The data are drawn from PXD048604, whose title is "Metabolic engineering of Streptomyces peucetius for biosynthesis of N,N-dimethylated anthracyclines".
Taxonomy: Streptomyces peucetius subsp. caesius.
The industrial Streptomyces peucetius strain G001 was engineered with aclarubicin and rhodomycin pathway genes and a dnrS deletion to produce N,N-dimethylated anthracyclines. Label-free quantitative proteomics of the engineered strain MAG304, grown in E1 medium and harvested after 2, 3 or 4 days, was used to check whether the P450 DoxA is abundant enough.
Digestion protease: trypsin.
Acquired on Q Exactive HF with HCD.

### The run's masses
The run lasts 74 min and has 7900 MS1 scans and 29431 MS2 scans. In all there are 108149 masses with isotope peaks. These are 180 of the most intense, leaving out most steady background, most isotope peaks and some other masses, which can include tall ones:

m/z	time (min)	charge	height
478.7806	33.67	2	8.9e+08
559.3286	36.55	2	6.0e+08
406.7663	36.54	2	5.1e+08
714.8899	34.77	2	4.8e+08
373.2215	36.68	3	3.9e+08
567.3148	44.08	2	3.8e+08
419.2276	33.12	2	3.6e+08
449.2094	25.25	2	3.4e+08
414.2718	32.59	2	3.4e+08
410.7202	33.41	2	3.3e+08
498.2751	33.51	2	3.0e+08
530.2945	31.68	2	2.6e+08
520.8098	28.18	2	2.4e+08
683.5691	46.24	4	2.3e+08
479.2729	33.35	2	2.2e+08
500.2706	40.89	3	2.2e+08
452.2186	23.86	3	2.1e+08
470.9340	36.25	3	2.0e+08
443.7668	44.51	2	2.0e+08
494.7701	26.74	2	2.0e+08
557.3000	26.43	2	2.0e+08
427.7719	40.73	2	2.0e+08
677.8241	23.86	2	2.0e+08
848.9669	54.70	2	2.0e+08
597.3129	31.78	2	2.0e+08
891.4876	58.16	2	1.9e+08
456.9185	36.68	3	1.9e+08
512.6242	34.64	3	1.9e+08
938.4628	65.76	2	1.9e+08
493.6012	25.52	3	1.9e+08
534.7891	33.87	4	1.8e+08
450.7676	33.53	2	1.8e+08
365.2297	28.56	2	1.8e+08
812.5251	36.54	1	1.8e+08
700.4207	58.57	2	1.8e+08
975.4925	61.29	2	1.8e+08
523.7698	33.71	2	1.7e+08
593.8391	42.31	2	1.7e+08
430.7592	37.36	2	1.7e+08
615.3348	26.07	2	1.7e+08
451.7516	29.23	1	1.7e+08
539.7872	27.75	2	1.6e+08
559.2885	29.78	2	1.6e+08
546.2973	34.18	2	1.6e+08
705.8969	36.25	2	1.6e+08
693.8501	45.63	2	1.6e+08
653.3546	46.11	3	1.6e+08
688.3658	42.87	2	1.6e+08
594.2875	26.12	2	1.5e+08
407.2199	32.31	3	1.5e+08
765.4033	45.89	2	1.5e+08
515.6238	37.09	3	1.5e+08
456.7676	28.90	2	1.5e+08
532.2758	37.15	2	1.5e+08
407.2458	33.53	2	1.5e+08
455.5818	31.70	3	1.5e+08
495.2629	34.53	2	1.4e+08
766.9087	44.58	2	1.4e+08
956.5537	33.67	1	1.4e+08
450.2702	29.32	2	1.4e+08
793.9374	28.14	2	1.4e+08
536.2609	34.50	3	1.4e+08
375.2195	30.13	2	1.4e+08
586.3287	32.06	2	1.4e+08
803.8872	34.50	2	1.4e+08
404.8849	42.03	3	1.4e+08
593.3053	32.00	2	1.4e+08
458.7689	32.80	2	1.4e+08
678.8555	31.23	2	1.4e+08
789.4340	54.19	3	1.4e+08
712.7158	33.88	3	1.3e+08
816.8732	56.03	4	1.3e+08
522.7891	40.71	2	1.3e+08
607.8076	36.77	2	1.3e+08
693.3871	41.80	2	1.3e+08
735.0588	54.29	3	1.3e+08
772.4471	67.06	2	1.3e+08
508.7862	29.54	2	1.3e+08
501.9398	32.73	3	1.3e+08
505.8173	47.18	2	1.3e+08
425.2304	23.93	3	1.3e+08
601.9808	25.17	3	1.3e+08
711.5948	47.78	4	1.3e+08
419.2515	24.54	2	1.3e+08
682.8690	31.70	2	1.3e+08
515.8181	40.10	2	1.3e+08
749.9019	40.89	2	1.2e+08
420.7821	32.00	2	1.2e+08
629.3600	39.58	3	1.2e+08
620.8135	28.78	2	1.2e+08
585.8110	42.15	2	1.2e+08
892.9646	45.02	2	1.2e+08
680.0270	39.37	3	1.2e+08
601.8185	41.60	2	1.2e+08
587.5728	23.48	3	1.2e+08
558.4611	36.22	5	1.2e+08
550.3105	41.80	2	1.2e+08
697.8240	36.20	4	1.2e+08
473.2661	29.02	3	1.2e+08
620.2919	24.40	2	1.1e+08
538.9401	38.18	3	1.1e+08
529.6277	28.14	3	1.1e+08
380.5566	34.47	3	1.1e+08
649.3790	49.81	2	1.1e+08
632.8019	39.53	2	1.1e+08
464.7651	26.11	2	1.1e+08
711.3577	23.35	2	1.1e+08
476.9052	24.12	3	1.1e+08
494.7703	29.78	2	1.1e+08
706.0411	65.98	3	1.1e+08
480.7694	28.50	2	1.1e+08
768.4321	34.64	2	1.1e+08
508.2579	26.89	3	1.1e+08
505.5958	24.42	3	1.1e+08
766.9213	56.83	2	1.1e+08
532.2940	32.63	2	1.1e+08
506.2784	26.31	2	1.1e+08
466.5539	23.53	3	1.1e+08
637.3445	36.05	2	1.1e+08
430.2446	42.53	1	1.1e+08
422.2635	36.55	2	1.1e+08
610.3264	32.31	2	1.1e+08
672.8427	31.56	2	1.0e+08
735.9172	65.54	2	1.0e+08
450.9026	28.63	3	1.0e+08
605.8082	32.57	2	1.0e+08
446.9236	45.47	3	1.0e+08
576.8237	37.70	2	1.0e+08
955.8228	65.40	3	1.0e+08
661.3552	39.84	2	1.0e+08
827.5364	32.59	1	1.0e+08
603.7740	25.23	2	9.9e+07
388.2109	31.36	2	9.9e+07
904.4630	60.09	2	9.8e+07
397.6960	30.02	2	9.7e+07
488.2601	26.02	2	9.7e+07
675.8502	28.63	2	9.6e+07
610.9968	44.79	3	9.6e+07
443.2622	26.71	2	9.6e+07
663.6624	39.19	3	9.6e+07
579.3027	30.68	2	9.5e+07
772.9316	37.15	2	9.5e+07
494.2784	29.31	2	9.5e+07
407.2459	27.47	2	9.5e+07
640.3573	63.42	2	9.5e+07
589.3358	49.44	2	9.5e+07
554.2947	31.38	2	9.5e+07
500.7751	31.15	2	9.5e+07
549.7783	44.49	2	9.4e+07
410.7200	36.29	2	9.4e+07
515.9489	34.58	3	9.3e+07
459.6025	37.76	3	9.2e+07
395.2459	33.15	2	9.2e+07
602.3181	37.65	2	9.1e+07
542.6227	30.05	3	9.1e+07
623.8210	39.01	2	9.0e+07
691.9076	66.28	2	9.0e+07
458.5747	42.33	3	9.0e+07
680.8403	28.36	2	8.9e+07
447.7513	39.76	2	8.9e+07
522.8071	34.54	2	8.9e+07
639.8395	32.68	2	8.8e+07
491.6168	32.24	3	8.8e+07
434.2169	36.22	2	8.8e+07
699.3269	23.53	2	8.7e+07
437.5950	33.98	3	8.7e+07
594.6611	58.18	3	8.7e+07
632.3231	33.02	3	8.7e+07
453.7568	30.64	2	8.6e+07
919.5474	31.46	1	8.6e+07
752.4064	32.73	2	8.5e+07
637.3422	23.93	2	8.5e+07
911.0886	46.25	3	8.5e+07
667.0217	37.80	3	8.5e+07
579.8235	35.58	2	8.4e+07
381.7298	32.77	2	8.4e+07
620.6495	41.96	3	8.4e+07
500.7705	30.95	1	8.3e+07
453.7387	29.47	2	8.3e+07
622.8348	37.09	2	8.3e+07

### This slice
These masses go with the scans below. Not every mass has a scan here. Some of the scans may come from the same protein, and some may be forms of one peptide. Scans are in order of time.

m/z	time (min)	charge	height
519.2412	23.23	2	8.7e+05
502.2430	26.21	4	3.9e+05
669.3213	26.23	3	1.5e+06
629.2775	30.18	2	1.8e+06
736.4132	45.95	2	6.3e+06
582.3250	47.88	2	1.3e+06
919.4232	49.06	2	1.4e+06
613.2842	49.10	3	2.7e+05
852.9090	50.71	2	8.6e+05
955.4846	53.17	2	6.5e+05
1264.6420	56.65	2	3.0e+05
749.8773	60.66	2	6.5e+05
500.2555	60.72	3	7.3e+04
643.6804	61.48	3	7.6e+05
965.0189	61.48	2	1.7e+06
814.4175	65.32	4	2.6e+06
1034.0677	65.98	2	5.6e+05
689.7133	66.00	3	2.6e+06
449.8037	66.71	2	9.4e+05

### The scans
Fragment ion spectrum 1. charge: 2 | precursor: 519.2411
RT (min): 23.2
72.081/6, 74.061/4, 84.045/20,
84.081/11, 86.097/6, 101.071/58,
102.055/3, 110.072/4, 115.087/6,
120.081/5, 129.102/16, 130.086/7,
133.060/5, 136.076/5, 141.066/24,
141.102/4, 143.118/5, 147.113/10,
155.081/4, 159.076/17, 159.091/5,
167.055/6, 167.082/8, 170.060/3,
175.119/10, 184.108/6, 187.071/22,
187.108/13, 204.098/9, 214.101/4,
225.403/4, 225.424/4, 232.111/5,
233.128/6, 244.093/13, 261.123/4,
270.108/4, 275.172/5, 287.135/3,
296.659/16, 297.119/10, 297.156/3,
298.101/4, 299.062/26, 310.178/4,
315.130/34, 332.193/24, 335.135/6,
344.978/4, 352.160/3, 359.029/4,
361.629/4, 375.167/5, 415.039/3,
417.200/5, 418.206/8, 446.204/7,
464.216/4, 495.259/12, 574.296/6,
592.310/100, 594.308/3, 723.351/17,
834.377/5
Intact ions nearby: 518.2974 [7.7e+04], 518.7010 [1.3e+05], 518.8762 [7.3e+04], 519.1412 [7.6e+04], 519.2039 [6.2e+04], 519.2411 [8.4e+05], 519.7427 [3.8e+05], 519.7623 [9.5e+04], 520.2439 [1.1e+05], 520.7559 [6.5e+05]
What it could be:
- ADQMPYGGAK (confidence 99%)
Fragment annotation:
- 592.310: y6
- 101.071: Imm-Q
- 315.130: b3
- 332.193: y4
- 187.071: b2
- 84.045: Imm-Q-NH3
- 159.076: a2
- 723.351: y7
- 296.659: y6 2+
- 129.102: y1-H2O
- 244.093: internal DQ
- 495.259: y5
- 84.081: Imm-K-NH3
- 297.119: b3-H2O
- 147.113: y1
- 446.204: internal PYGGA
- 130.086: y1-NH3
- 233.128: internal PY-CO
- 834.377: y8-NH3
- 275.172: y3
- 136.076: Imm-Y
- 375.167: internal PYGG
- 298.101: b3-NH3
- 261.123: internal PY
- 287.135: a3

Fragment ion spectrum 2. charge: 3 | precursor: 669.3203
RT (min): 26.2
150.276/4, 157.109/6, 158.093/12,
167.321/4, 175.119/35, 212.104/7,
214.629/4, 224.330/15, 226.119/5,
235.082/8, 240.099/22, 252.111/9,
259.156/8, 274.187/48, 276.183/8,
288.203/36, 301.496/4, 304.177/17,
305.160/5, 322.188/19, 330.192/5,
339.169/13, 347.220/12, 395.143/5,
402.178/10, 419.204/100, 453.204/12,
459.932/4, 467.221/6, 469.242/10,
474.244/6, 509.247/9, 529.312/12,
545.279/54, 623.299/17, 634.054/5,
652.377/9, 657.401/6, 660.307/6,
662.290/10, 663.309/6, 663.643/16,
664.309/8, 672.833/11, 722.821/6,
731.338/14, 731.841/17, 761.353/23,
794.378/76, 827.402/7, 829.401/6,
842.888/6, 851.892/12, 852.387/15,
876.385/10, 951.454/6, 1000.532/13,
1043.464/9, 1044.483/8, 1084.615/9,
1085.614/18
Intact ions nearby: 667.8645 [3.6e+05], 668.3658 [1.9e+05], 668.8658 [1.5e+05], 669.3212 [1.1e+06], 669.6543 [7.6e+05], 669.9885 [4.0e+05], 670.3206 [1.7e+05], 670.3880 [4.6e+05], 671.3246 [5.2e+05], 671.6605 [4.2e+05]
What it could be:
- RFN[Deamidated]GGEAQRLDTDAGGQGR (confidence 99%)
Fragment annotation:
- 419.204: b3
- 794.378: y16 2+
- 545.279: y6
- 175.119: y1
- 761.353: y8
- 623.299: b11 2+
- 304.177: b2
- 731.841: b13 2+ M+1
- 663.643: p-NH3 3+
- 852.387: y17 2+ M+1
- 731.338: b13 2+
- 851.892: y17 2+
- 158.093: y1-NH3
- 672.833: y13 2+
- 662.290: b6
- 876.385: y9
- 402.178: b3-NH3
- 509.247: b9 2+
- 276.183: a2
- 157.109: y1-H2O
- 660.307: y7
- 722.821: b13-NH3 2+
- 474.244: y5
- 842.888: y17-H2O 2+

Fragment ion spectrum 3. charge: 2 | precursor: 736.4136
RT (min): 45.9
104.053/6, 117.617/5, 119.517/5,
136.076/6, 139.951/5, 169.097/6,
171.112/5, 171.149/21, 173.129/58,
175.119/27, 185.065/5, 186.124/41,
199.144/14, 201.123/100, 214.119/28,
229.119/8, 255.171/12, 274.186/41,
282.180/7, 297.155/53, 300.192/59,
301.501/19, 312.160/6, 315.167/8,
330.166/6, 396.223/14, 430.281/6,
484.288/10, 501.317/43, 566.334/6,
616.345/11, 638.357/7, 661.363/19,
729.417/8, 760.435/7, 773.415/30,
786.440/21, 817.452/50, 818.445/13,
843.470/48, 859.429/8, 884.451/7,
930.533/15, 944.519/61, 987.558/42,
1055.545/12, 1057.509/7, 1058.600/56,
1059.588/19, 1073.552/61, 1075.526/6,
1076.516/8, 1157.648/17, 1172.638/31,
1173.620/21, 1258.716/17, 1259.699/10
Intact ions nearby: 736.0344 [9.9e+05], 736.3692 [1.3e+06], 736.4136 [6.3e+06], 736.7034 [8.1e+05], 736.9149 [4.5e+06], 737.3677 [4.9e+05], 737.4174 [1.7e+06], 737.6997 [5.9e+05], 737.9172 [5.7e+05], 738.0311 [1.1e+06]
What it could be:
- SLVVETGGLDAGVVR (confidence 99%)
Fragment annotation:
- 201.123: b2
- 944.519: y10
- 1073.552: y11
- 300.192: b3
- 173.129: a2
- 843.470: y9
- 501.317: y5
- 274.186: y2
- 1172.638: y12
- 175.119: y1
- 171.149: internal VV-CO
- 786.440: y8
- 199.144: internal VV
- 1055.545: y11-H2O
- 616.345: y6
- 484.288: y5-NH3
- 729.417: y7
- 229.119: internal VE
- 282.180: b3-H2O
- 330.166: internal VET
- 430.281: y4
- 171.112: internal GL

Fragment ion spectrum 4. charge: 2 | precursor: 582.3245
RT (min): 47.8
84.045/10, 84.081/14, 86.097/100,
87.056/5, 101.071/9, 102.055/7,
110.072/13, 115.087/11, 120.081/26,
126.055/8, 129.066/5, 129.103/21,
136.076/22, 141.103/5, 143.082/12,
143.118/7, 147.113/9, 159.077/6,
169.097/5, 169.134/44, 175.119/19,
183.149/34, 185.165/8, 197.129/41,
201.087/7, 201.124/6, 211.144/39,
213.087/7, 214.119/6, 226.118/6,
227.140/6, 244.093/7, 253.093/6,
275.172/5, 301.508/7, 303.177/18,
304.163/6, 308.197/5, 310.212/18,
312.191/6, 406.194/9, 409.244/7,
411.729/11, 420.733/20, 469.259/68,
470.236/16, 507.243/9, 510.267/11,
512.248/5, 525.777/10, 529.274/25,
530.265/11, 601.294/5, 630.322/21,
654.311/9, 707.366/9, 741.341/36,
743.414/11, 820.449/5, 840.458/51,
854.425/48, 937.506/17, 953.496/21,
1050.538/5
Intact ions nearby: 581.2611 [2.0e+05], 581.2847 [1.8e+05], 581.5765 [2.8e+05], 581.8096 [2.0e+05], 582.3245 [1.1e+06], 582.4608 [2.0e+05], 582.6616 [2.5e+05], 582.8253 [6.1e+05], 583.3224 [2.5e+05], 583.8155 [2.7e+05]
What it could be:
- LPVISFTGSDK (confidence 90%)
Fragment annotation:
- 86.097: Imm-L/I
- 854.425: y8
- 211.144: b2
- 741.341: y7
- 183.149: a2
- 120.081: Imm-F
- 129.103: y1-H2O
- 953.496: y9
- 310.212: b3
- 84.081: Imm-K-NH3
- 525.777: y10 2+
- 147.113: y1
- 507.243: y5
- 406.194: y4
- 654.311: y6
- 1050.538: y10

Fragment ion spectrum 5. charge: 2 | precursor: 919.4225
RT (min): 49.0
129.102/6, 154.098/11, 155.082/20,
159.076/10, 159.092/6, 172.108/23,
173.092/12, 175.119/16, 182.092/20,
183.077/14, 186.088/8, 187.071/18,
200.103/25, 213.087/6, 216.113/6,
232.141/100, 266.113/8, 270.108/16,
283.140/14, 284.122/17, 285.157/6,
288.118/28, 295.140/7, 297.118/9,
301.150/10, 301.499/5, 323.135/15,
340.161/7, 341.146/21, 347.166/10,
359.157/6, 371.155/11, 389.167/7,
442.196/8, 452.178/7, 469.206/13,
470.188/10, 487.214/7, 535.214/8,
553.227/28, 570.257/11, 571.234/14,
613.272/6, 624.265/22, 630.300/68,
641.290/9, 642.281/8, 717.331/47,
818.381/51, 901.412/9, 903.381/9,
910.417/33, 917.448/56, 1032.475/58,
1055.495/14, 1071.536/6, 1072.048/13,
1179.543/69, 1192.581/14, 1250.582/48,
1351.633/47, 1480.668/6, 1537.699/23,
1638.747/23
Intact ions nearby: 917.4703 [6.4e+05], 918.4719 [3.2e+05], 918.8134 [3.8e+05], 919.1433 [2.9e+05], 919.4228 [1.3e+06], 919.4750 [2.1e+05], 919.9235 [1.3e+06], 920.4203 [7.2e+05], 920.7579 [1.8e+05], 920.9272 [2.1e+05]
What it could be:
- QATGETAFDVTSPWDGR (confidence 99%)
Fragment annotation:
- 232.141: y2
- 1179.543: y10
- 630.300: y5
- 1032.475: y9
- 917.448: y8
- 818.381: y7
- 1250.582: y11
- 1351.633: y12
- 717.331: y6
- 910.417: p-H2O 2+
- 288.118: internal TGE
- 200.103: b2
- 1537.699: y14
- 172.108: a2
- 1638.747: y15
- 341.146: b4-NH3
- 155.082: internal AT-H2O
- 182.092: b2-H2O
- 187.071: internal GE
- 284.122: b3-NH3
- 175.119: y1
- 270.108: internal TGE-H2O
- 571.234: b6-NH3
- 183.077: b2-NH3
- 283.140: b3-H2O
- 469.206: b5-H2O
- 173.092: internal AT
- 570.257: b6-H2O
- 301.150: b3
- 159.076: internal TG
- 470.188: b5-NH3
- 347.166: y3
- 903.381: b9-H2O
- 641.290: b7-H2O
- 487.214: b5
- 340.161: b4-H2O
- 389.167: internal TGET
- 613.272: y5-NH3
- 359.157: internal ATGE
- 1480.668: y13
- 159.092: Imm-W

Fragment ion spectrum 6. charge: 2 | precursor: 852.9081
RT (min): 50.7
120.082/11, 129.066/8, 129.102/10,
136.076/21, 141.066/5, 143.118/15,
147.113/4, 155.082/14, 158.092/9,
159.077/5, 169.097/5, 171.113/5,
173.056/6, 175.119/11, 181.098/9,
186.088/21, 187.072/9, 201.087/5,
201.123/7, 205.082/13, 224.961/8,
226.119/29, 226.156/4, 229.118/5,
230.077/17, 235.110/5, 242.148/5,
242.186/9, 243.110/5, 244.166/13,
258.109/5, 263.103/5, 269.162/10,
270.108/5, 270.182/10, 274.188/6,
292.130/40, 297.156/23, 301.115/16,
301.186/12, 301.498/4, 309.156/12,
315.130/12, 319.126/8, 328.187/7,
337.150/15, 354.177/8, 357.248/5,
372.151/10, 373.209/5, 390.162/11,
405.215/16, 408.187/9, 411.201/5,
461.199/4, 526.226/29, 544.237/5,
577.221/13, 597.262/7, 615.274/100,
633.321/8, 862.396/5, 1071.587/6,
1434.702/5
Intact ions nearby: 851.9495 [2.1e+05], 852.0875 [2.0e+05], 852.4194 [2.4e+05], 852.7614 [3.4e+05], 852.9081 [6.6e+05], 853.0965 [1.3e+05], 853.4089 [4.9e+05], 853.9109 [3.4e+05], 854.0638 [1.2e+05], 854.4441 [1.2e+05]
What it could be:
- YQLLDVSAAEPGAAGGDA (confidence 90%)
Fragment annotation:
- 615.274: y8
- 292.130: b2
- 226.119: internal PGA
- 297.156: internal PGAA
- 186.088: internal AGG
- 136.076: Imm-Y
- 230.077: internal GGD
- 405.215: b3
- 301.115: y4-H2O
- 205.082: y2
- 390.162: y5
- 372.151: y5-H2O
- 187.072: y2-H2O
- 633.321: b5
- 354.177: internal PGAAG
- 319.126: y4
- 597.262: y8-H2O
- 328.187: internal LDV
- 411.201: internal PGAAGG
- 461.199: y6

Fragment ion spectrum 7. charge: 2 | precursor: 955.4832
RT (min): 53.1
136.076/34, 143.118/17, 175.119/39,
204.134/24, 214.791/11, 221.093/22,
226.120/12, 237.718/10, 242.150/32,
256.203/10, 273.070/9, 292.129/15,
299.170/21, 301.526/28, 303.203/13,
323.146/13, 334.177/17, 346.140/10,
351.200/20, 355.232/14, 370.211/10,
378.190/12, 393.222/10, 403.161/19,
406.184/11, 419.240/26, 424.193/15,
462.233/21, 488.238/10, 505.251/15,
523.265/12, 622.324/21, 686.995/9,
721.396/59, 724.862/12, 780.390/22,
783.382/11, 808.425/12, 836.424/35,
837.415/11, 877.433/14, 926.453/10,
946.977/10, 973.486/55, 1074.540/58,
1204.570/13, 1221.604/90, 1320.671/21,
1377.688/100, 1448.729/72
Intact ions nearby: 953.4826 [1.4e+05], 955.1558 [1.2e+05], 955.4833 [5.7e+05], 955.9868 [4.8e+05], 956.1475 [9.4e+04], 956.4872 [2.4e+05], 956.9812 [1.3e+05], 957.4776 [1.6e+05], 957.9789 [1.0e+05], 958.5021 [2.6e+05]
What it could be:
- YGLQAGVFTHDVQTAFR (confidence 99%)
Fragment annotation:
- 1377.688: y12
- 1221.604: y10
- 1448.729: y13
- 721.396: y6
- 1074.540: b10
- 973.486: y8
- 175.119: y1
- 836.424: b8
- 136.076: Imm-Y
- 242.150: internal LQ
- 780.390: y14-NH3 2+
- 221.093: b2
- 1320.671: y11
- 462.233: b4
- 622.324: y5
- 299.170: internal GLQ
- 334.177: b3
- 1204.570: y10-NH3
- 724.862: y13 2+
- 370.211: internal GLQA
- 946.977: p-NH3 2+
- 393.222: y3

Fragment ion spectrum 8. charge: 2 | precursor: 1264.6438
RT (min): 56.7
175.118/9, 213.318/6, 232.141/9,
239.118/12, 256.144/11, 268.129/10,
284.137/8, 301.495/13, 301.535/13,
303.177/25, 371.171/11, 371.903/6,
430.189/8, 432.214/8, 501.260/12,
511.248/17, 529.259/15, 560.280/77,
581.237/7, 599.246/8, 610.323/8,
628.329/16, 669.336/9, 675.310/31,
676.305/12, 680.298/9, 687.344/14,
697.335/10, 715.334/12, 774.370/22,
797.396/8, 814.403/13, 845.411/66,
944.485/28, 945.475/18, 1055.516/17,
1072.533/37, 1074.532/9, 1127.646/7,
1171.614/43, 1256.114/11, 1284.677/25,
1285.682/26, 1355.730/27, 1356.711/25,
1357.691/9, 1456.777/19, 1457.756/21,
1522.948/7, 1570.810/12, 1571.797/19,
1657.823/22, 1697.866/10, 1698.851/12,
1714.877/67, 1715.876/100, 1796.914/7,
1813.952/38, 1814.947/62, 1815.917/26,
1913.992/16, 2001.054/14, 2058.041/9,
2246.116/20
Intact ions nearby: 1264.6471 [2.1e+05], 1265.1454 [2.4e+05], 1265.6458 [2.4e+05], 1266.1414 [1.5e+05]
What it could be: no peptide assigned

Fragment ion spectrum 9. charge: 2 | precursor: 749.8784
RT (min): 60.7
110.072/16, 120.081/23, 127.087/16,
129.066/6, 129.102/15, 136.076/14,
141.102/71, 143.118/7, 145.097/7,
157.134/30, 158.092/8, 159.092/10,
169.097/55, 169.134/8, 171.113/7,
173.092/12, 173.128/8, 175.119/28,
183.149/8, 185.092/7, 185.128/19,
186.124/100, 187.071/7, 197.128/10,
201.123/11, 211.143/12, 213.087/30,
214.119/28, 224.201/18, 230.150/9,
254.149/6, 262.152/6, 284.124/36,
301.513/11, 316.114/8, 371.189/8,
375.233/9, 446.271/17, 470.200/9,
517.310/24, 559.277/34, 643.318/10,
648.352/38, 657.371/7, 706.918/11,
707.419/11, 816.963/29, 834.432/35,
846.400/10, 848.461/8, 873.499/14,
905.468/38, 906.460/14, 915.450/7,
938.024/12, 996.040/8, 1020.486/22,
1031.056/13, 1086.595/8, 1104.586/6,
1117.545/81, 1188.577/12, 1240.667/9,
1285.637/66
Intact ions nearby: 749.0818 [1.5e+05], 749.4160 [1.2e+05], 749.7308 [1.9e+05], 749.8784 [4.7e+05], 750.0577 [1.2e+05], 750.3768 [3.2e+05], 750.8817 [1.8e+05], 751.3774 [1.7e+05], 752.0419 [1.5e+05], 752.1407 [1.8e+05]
What it could be:
- NVPAPDAWMAALSR (confidence 99%)
Fragment annotation:
- 186.124: a2
- 1117.545: y10
- 141.102: internal PA-CO
- 1285.637: y12
- 169.097: internal PA
- 905.468: y8
- 648.352: y6
- 284.124: internal APD
- 834.432: y7
- 559.277: y10 2+
- 213.087: internal PD
- 157.134: internal AL-CO
- 175.119: y1
- 214.119: b2
- 517.310: y5
- 1020.486: y9
- 185.128: internal AL
- 446.271: y4
- 1188.577: y11
- 201.123: internal LS
- 197.128: internal VP
- 159.092: Imm-W
- 643.318: y12 2+
- 375.233: y3
- 169.134: internal VP-CO
- 173.128: internal LS-CO
- 158.092: y1-NH3
- 185.092: internal PD-CO
- 187.071: internal DA
- 262.152: y2

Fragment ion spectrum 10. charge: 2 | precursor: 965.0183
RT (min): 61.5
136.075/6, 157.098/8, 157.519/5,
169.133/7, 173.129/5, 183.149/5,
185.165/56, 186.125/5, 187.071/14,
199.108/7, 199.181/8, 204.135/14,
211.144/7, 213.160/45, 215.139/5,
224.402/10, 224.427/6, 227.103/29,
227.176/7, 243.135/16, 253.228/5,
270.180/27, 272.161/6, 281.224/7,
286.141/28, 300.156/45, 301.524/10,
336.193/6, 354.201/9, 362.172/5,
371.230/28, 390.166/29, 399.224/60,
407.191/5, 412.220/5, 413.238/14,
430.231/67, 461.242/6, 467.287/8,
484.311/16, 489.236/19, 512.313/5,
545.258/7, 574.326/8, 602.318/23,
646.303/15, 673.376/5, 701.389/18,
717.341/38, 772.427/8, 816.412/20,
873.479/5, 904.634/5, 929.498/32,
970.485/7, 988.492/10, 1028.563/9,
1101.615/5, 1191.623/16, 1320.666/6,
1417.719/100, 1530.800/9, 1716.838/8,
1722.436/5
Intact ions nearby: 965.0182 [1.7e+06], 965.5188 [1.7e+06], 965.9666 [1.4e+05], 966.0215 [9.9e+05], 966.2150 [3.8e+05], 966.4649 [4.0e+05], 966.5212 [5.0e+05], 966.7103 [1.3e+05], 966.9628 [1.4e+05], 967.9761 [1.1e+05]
What it could be:
- IVGELPEYVLVATDPEGK (confidence 99%)
Fragment annotation:
- 1417.719: y13
- 430.231: y4
- 399.224: b4
- 185.165: a2
- 213.160: b2
- 300.156: internal GEL
- 717.341: y7
- 929.498: y9
- 227.103: internal PE
- 390.166: internal PEY
- 371.230: a4
- 286.141: internal VGE
- 270.180: b3
- 602.318: internal PEYVL
- 816.412: y8
- 489.236: internal PEYV
- 701.389: internal PEYVLV
- 484.311: a5
- 1191.623: y11
- 243.135: internal EL
- 646.303: y6
- 204.135: y2
- 187.071: internal GE
- 1028.563: y10
- 1530.800: y14
- 157.098: internal VG
- 199.108: internal PE-CO
- 545.258: y5
- 211.144: internal LP
- 1320.666: y12
- 272.161: internal VAT
- 136.075: Imm-Y
- 512.313: b5
- 183.149: internal LP-CO
- 412.220: y4-H2O
- 186.125: y2-H2O
- 215.139: internal EL-CO

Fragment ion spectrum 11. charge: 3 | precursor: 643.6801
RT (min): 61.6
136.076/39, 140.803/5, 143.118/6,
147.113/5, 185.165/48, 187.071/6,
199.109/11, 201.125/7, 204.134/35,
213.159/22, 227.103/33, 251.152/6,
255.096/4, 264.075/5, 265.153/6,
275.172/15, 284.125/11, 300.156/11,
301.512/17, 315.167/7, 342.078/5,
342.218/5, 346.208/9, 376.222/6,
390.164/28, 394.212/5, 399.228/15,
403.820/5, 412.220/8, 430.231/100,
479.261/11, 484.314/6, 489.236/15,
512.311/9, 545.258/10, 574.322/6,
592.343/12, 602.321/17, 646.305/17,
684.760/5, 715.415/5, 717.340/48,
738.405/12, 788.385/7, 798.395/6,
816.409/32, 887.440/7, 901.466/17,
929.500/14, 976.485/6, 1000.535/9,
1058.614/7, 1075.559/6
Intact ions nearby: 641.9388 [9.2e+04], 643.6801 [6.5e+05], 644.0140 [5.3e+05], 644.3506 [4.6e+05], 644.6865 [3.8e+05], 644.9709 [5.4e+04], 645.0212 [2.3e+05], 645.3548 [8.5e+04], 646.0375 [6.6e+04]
The same neutral mass as scan 10, at another charge and at about the same time. The peaks in common include scan 10's b5, y2, y4, y5, y6, y7, y8 and y9.
What it could be:
- IVGELPEYVLVATDPEGK (confidence 99%)
Fragment annotation:
- 430.231: y4
- 185.165: a2
- 717.340: y7
- 136.076: Imm-Y
- 204.134: y2
- 227.103: internal PE
- 816.409: y8
- 390.164: internal PEY
- 213.159: b2
- 901.466: b8
- 602.321: internal PEYVL
- 646.305: y6
- 489.236: internal PEYV
- 399.228: b4
- 929.500: y9
- 738.405: b7
- 284.125: internal PEG
- 199.109: internal PE-CO
- 300.156: internal GEL
- 545.258: y5
- 512.311: b5
- 1000.535: b9
- 412.220: y4-H2O
- 315.167: y3-H2O
- 484.314: a5
- 798.395: y8-H2O
- 376.222: internal YVL
- 187.071: internal GE
- 147.113: y1

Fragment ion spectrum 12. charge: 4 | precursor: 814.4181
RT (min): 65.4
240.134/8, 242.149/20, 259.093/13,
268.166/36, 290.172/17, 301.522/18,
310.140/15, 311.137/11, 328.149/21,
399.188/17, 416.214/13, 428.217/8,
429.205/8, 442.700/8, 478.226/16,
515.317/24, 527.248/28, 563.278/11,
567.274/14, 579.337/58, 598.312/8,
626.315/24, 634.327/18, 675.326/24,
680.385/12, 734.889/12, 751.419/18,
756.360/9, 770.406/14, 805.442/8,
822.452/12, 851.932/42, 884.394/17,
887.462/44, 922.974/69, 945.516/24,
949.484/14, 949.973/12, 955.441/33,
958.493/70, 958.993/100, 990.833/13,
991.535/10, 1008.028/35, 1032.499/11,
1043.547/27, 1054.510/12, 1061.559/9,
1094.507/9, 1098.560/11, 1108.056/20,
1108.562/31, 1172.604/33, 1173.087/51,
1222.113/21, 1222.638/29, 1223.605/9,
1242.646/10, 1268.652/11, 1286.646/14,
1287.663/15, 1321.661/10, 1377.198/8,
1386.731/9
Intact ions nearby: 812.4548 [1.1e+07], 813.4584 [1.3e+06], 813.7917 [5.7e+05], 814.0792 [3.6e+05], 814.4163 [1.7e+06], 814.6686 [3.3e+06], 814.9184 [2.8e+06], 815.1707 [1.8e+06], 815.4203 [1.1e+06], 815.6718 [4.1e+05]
What it could be:
- VSVPTEAQVEEAVAAAYAVRDEFAATPAHVR (confidence 99%)
Fragment annotation:
- 958.993: y18 2+ M+1
- 958.493: y18 2+
- 922.974: y17 2+
- 579.337: y5
- 887.462: y16 2+
- 851.932: y15 2+
- 268.166: b3-H2O
- 1008.028: y19 2+
- 1172.604: y22 2+
- 1108.562: y21 2+ M+1
- 527.248: internal PTEAQ
- 1043.547: y20 2+
- 626.315: internal PTEAQV
- 328.149: internal PTE
- 1222.113: y23 2+
- 1108.056: y21 2+
- 242.149: internal AVA
- 751.419: y7
- 290.172: y5 2+
- 399.188: internal PTEA
- 310.140: internal PTE-H2O
- 770.406: y14 2+
- 949.484: y18-H2O 2+
- 259.093: internal EE
- 822.452: y8
- 680.385: y6
- 949.973: y18-NH3 2+
- 734.889: y13 2+
- 1098.560: y10
- 1321.661: y25 2+
- 805.442: y8-NH3
- 428.217: internal EAQV
- 1377.198: y26-H2O 2+

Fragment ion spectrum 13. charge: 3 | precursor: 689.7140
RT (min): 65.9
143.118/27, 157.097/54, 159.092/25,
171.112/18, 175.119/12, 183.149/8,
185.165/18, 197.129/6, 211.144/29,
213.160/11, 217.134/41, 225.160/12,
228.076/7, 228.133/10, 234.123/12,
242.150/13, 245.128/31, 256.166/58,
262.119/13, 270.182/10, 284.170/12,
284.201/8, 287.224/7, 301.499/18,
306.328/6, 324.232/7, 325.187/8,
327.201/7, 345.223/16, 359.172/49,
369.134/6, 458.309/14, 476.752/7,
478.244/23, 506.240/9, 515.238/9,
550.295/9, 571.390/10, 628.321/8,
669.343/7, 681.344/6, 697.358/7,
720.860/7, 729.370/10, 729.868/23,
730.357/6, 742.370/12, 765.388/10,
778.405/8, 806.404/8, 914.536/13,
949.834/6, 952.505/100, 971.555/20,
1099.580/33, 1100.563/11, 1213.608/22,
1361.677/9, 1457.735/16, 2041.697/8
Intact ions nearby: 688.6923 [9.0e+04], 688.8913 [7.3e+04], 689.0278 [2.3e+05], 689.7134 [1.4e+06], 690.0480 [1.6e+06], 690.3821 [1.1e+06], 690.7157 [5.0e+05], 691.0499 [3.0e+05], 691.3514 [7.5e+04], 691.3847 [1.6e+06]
What it could be:
- GVVLGIAPFNFPLNLC[Carbamidomethyl]AHK (confidence 99%)
Fragment annotation:
- 952.505: y8
- 256.166: b3
- 157.097: b2
- 359.172: internal PFN
- 1099.580: y9
- 1213.608: y10
- 1457.735: y12
- 242.150: internal GIA
- 284.170: y2
- 742.370: y6
- 729.370: y12 2+
- 270.182: internal VLG
- 506.240: internal PFNF
- 515.238: y4
- 550.295: y9 2+
- 628.321: y5
- 325.187: internal PLN
- 669.343: internal PLNLC[Carbamidomethyl]A
- 476.752: y8 2+
- 720.860: y12-NH3 2+
- 369.134: internal C[Carbamidomethyl]AH

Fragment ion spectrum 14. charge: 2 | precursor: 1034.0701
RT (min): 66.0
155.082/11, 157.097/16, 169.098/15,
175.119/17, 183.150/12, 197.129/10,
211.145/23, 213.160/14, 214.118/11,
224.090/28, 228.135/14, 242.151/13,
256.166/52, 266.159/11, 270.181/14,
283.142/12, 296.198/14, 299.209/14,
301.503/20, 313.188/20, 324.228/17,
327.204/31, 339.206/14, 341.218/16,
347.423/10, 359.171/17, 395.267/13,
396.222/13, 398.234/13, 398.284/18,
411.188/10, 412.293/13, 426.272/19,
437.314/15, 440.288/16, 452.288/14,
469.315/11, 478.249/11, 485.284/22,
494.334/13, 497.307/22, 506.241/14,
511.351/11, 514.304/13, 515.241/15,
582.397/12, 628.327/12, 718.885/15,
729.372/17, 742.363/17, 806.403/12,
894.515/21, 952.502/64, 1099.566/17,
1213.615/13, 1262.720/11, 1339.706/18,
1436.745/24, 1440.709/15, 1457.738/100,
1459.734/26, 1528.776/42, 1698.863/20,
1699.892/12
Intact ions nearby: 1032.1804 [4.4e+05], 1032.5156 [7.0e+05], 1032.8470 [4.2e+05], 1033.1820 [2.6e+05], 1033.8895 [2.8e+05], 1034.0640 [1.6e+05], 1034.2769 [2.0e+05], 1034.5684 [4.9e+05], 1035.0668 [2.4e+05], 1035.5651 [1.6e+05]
The same neutral mass as scan 13, at another charge and at about the same time. Shared peaks include that scan's y4, y5, y6, y8, y9, y10, y12 and y12 2+.
What it could be:
- GVVLGIAPFNFPLNLC[Carbamidomethyl]AHK (confidence 99%)
Fragment annotation:
- 1457.738: y12
- 952.502: y8
- 256.166: b3
- 1528.776: y13
- 426.272: b5
- 729.372: y12 2+
- 742.363: y6
- 1099.566: y9
- 359.171: internal PFN
- 157.097: b2
- 341.218: internal LNL
- 1440.709: y12-NH3
- 515.241: y4
- 270.181: internal VLG
- 506.241: internal PFNF
- 1213.615: y10
- 242.151: internal GIA
- 628.327: y5
- 266.159: y2-H2O

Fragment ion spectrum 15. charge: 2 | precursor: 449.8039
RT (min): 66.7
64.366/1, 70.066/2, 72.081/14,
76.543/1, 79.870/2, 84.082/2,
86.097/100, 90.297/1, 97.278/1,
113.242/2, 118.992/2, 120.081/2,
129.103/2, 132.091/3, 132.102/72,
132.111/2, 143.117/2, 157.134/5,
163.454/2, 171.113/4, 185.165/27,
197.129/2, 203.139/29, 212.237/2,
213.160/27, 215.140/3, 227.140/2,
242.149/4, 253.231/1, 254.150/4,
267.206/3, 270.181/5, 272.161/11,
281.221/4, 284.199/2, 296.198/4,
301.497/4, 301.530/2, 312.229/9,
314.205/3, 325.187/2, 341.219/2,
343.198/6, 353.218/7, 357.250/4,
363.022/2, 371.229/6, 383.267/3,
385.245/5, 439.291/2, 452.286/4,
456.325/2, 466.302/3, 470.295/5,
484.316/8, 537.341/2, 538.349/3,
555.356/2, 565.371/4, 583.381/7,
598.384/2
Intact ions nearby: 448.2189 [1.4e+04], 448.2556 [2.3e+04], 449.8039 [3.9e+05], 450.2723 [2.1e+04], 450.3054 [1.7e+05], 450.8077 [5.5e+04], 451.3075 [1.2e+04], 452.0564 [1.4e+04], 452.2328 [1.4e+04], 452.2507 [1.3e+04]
What it could be:
- VLVLTGLAL (confidence 60%)
Fragment annotation:
- 86.097: Imm-L/I
- 132.102: y1
- 203.139: y2
- 213.160: b2
- 185.165: a2
- 72.081: Imm-V
- 272.161: internal LTG
- 312.229: b3
- 583.381: b6
- 371.229: internal VLTG
- 343.198: internal TGLA
- 385.245: internal LTGL
- 242.149: internal GLA
- 565.371: b6-H2O
- 296.198: internal VLT-H2O
- 171.113: internal GL
- 254.150: internal LTG-H2O
- 215.140: internal LT
- 314.205: internal VLT
- 197.129: internal LT-H2O
- 143.117: internal GL-CO

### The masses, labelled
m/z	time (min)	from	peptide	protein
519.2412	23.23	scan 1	ADQMPYGGAK	Aldehyde dehydrogenase family protein (A0ABY6ICI6)
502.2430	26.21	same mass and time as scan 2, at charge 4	RFN[Deamidated]GGEAQRLDTDAGGQGR	Aldehyde dehydrogenase family protein (A0ABY6ICI6)
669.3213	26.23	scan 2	RFN[Deamidated]GGEAQRLDTDAGGQGR	Aldehyde dehydrogenase family protein (A0ABY6ICI6)
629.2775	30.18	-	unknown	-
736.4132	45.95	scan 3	SLVVETGGLDAGVVR	-
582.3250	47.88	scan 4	LPVISFTGSDK	Aldehyde dehydrogenase family protein (A0ABY6ICI6)
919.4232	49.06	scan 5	QATGETAFDVTSPWDGR	Aldehyde dehydrogenase family protein (A0ABY6ICI6)
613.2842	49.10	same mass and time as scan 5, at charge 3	QATGETAFDVTSPWDGR	Aldehyde dehydrogenase family protein (A0ABY6ICI6)
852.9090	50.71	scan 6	YQLLDVSAAEPGAAGGDA	-
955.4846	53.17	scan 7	YGLQAGVFTHDVQTAFR	Aldehyde dehydrogenase family protein (A0ABY6ICI6)
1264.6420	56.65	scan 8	unknown	-
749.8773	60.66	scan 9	NVPAPDAWMAALSR	-
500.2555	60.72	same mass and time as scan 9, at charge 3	NVPAPDAWMAALSR	-
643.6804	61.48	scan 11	IVGELPEYVLVATDPEGK	-
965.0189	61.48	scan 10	IVGELPEYVLVATDPEGK	-
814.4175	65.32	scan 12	VSVPTEAQVEEAVAAAYAVRDEFAATPAHVR	Aldehyde dehydrogenase family protein (A0ABY6ICI6)
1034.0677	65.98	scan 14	GVVLGIAPFNFPLNLC[Carbamidomethyl]AHK	Aldehyde dehydrogenase family protein (A0ABY6ICI6)
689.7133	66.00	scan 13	GVVLGIAPFNFPLNLC[Carbamidomethyl]AHK	Aldehyde dehydrogenase family protein (A0ABY6ICI6)
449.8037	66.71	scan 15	VLVLTGLAL (uncertain)	Aldehyde dehydrogenase family protein (A0ABY6ICI6), if the peptide is right

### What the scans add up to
- Scans 1, 2, 4, 5, 7, 12, 13 and 14: 7 peptides of Aldehyde dehydrogenase family protein (OGH68_26820, A0ABY6ICI6). These scans cover residues 13-29, 34-64, 117-135, 145-163, 222-232, 407-423 and 443-452 of its 481 residues. Scan 15 may belong here too.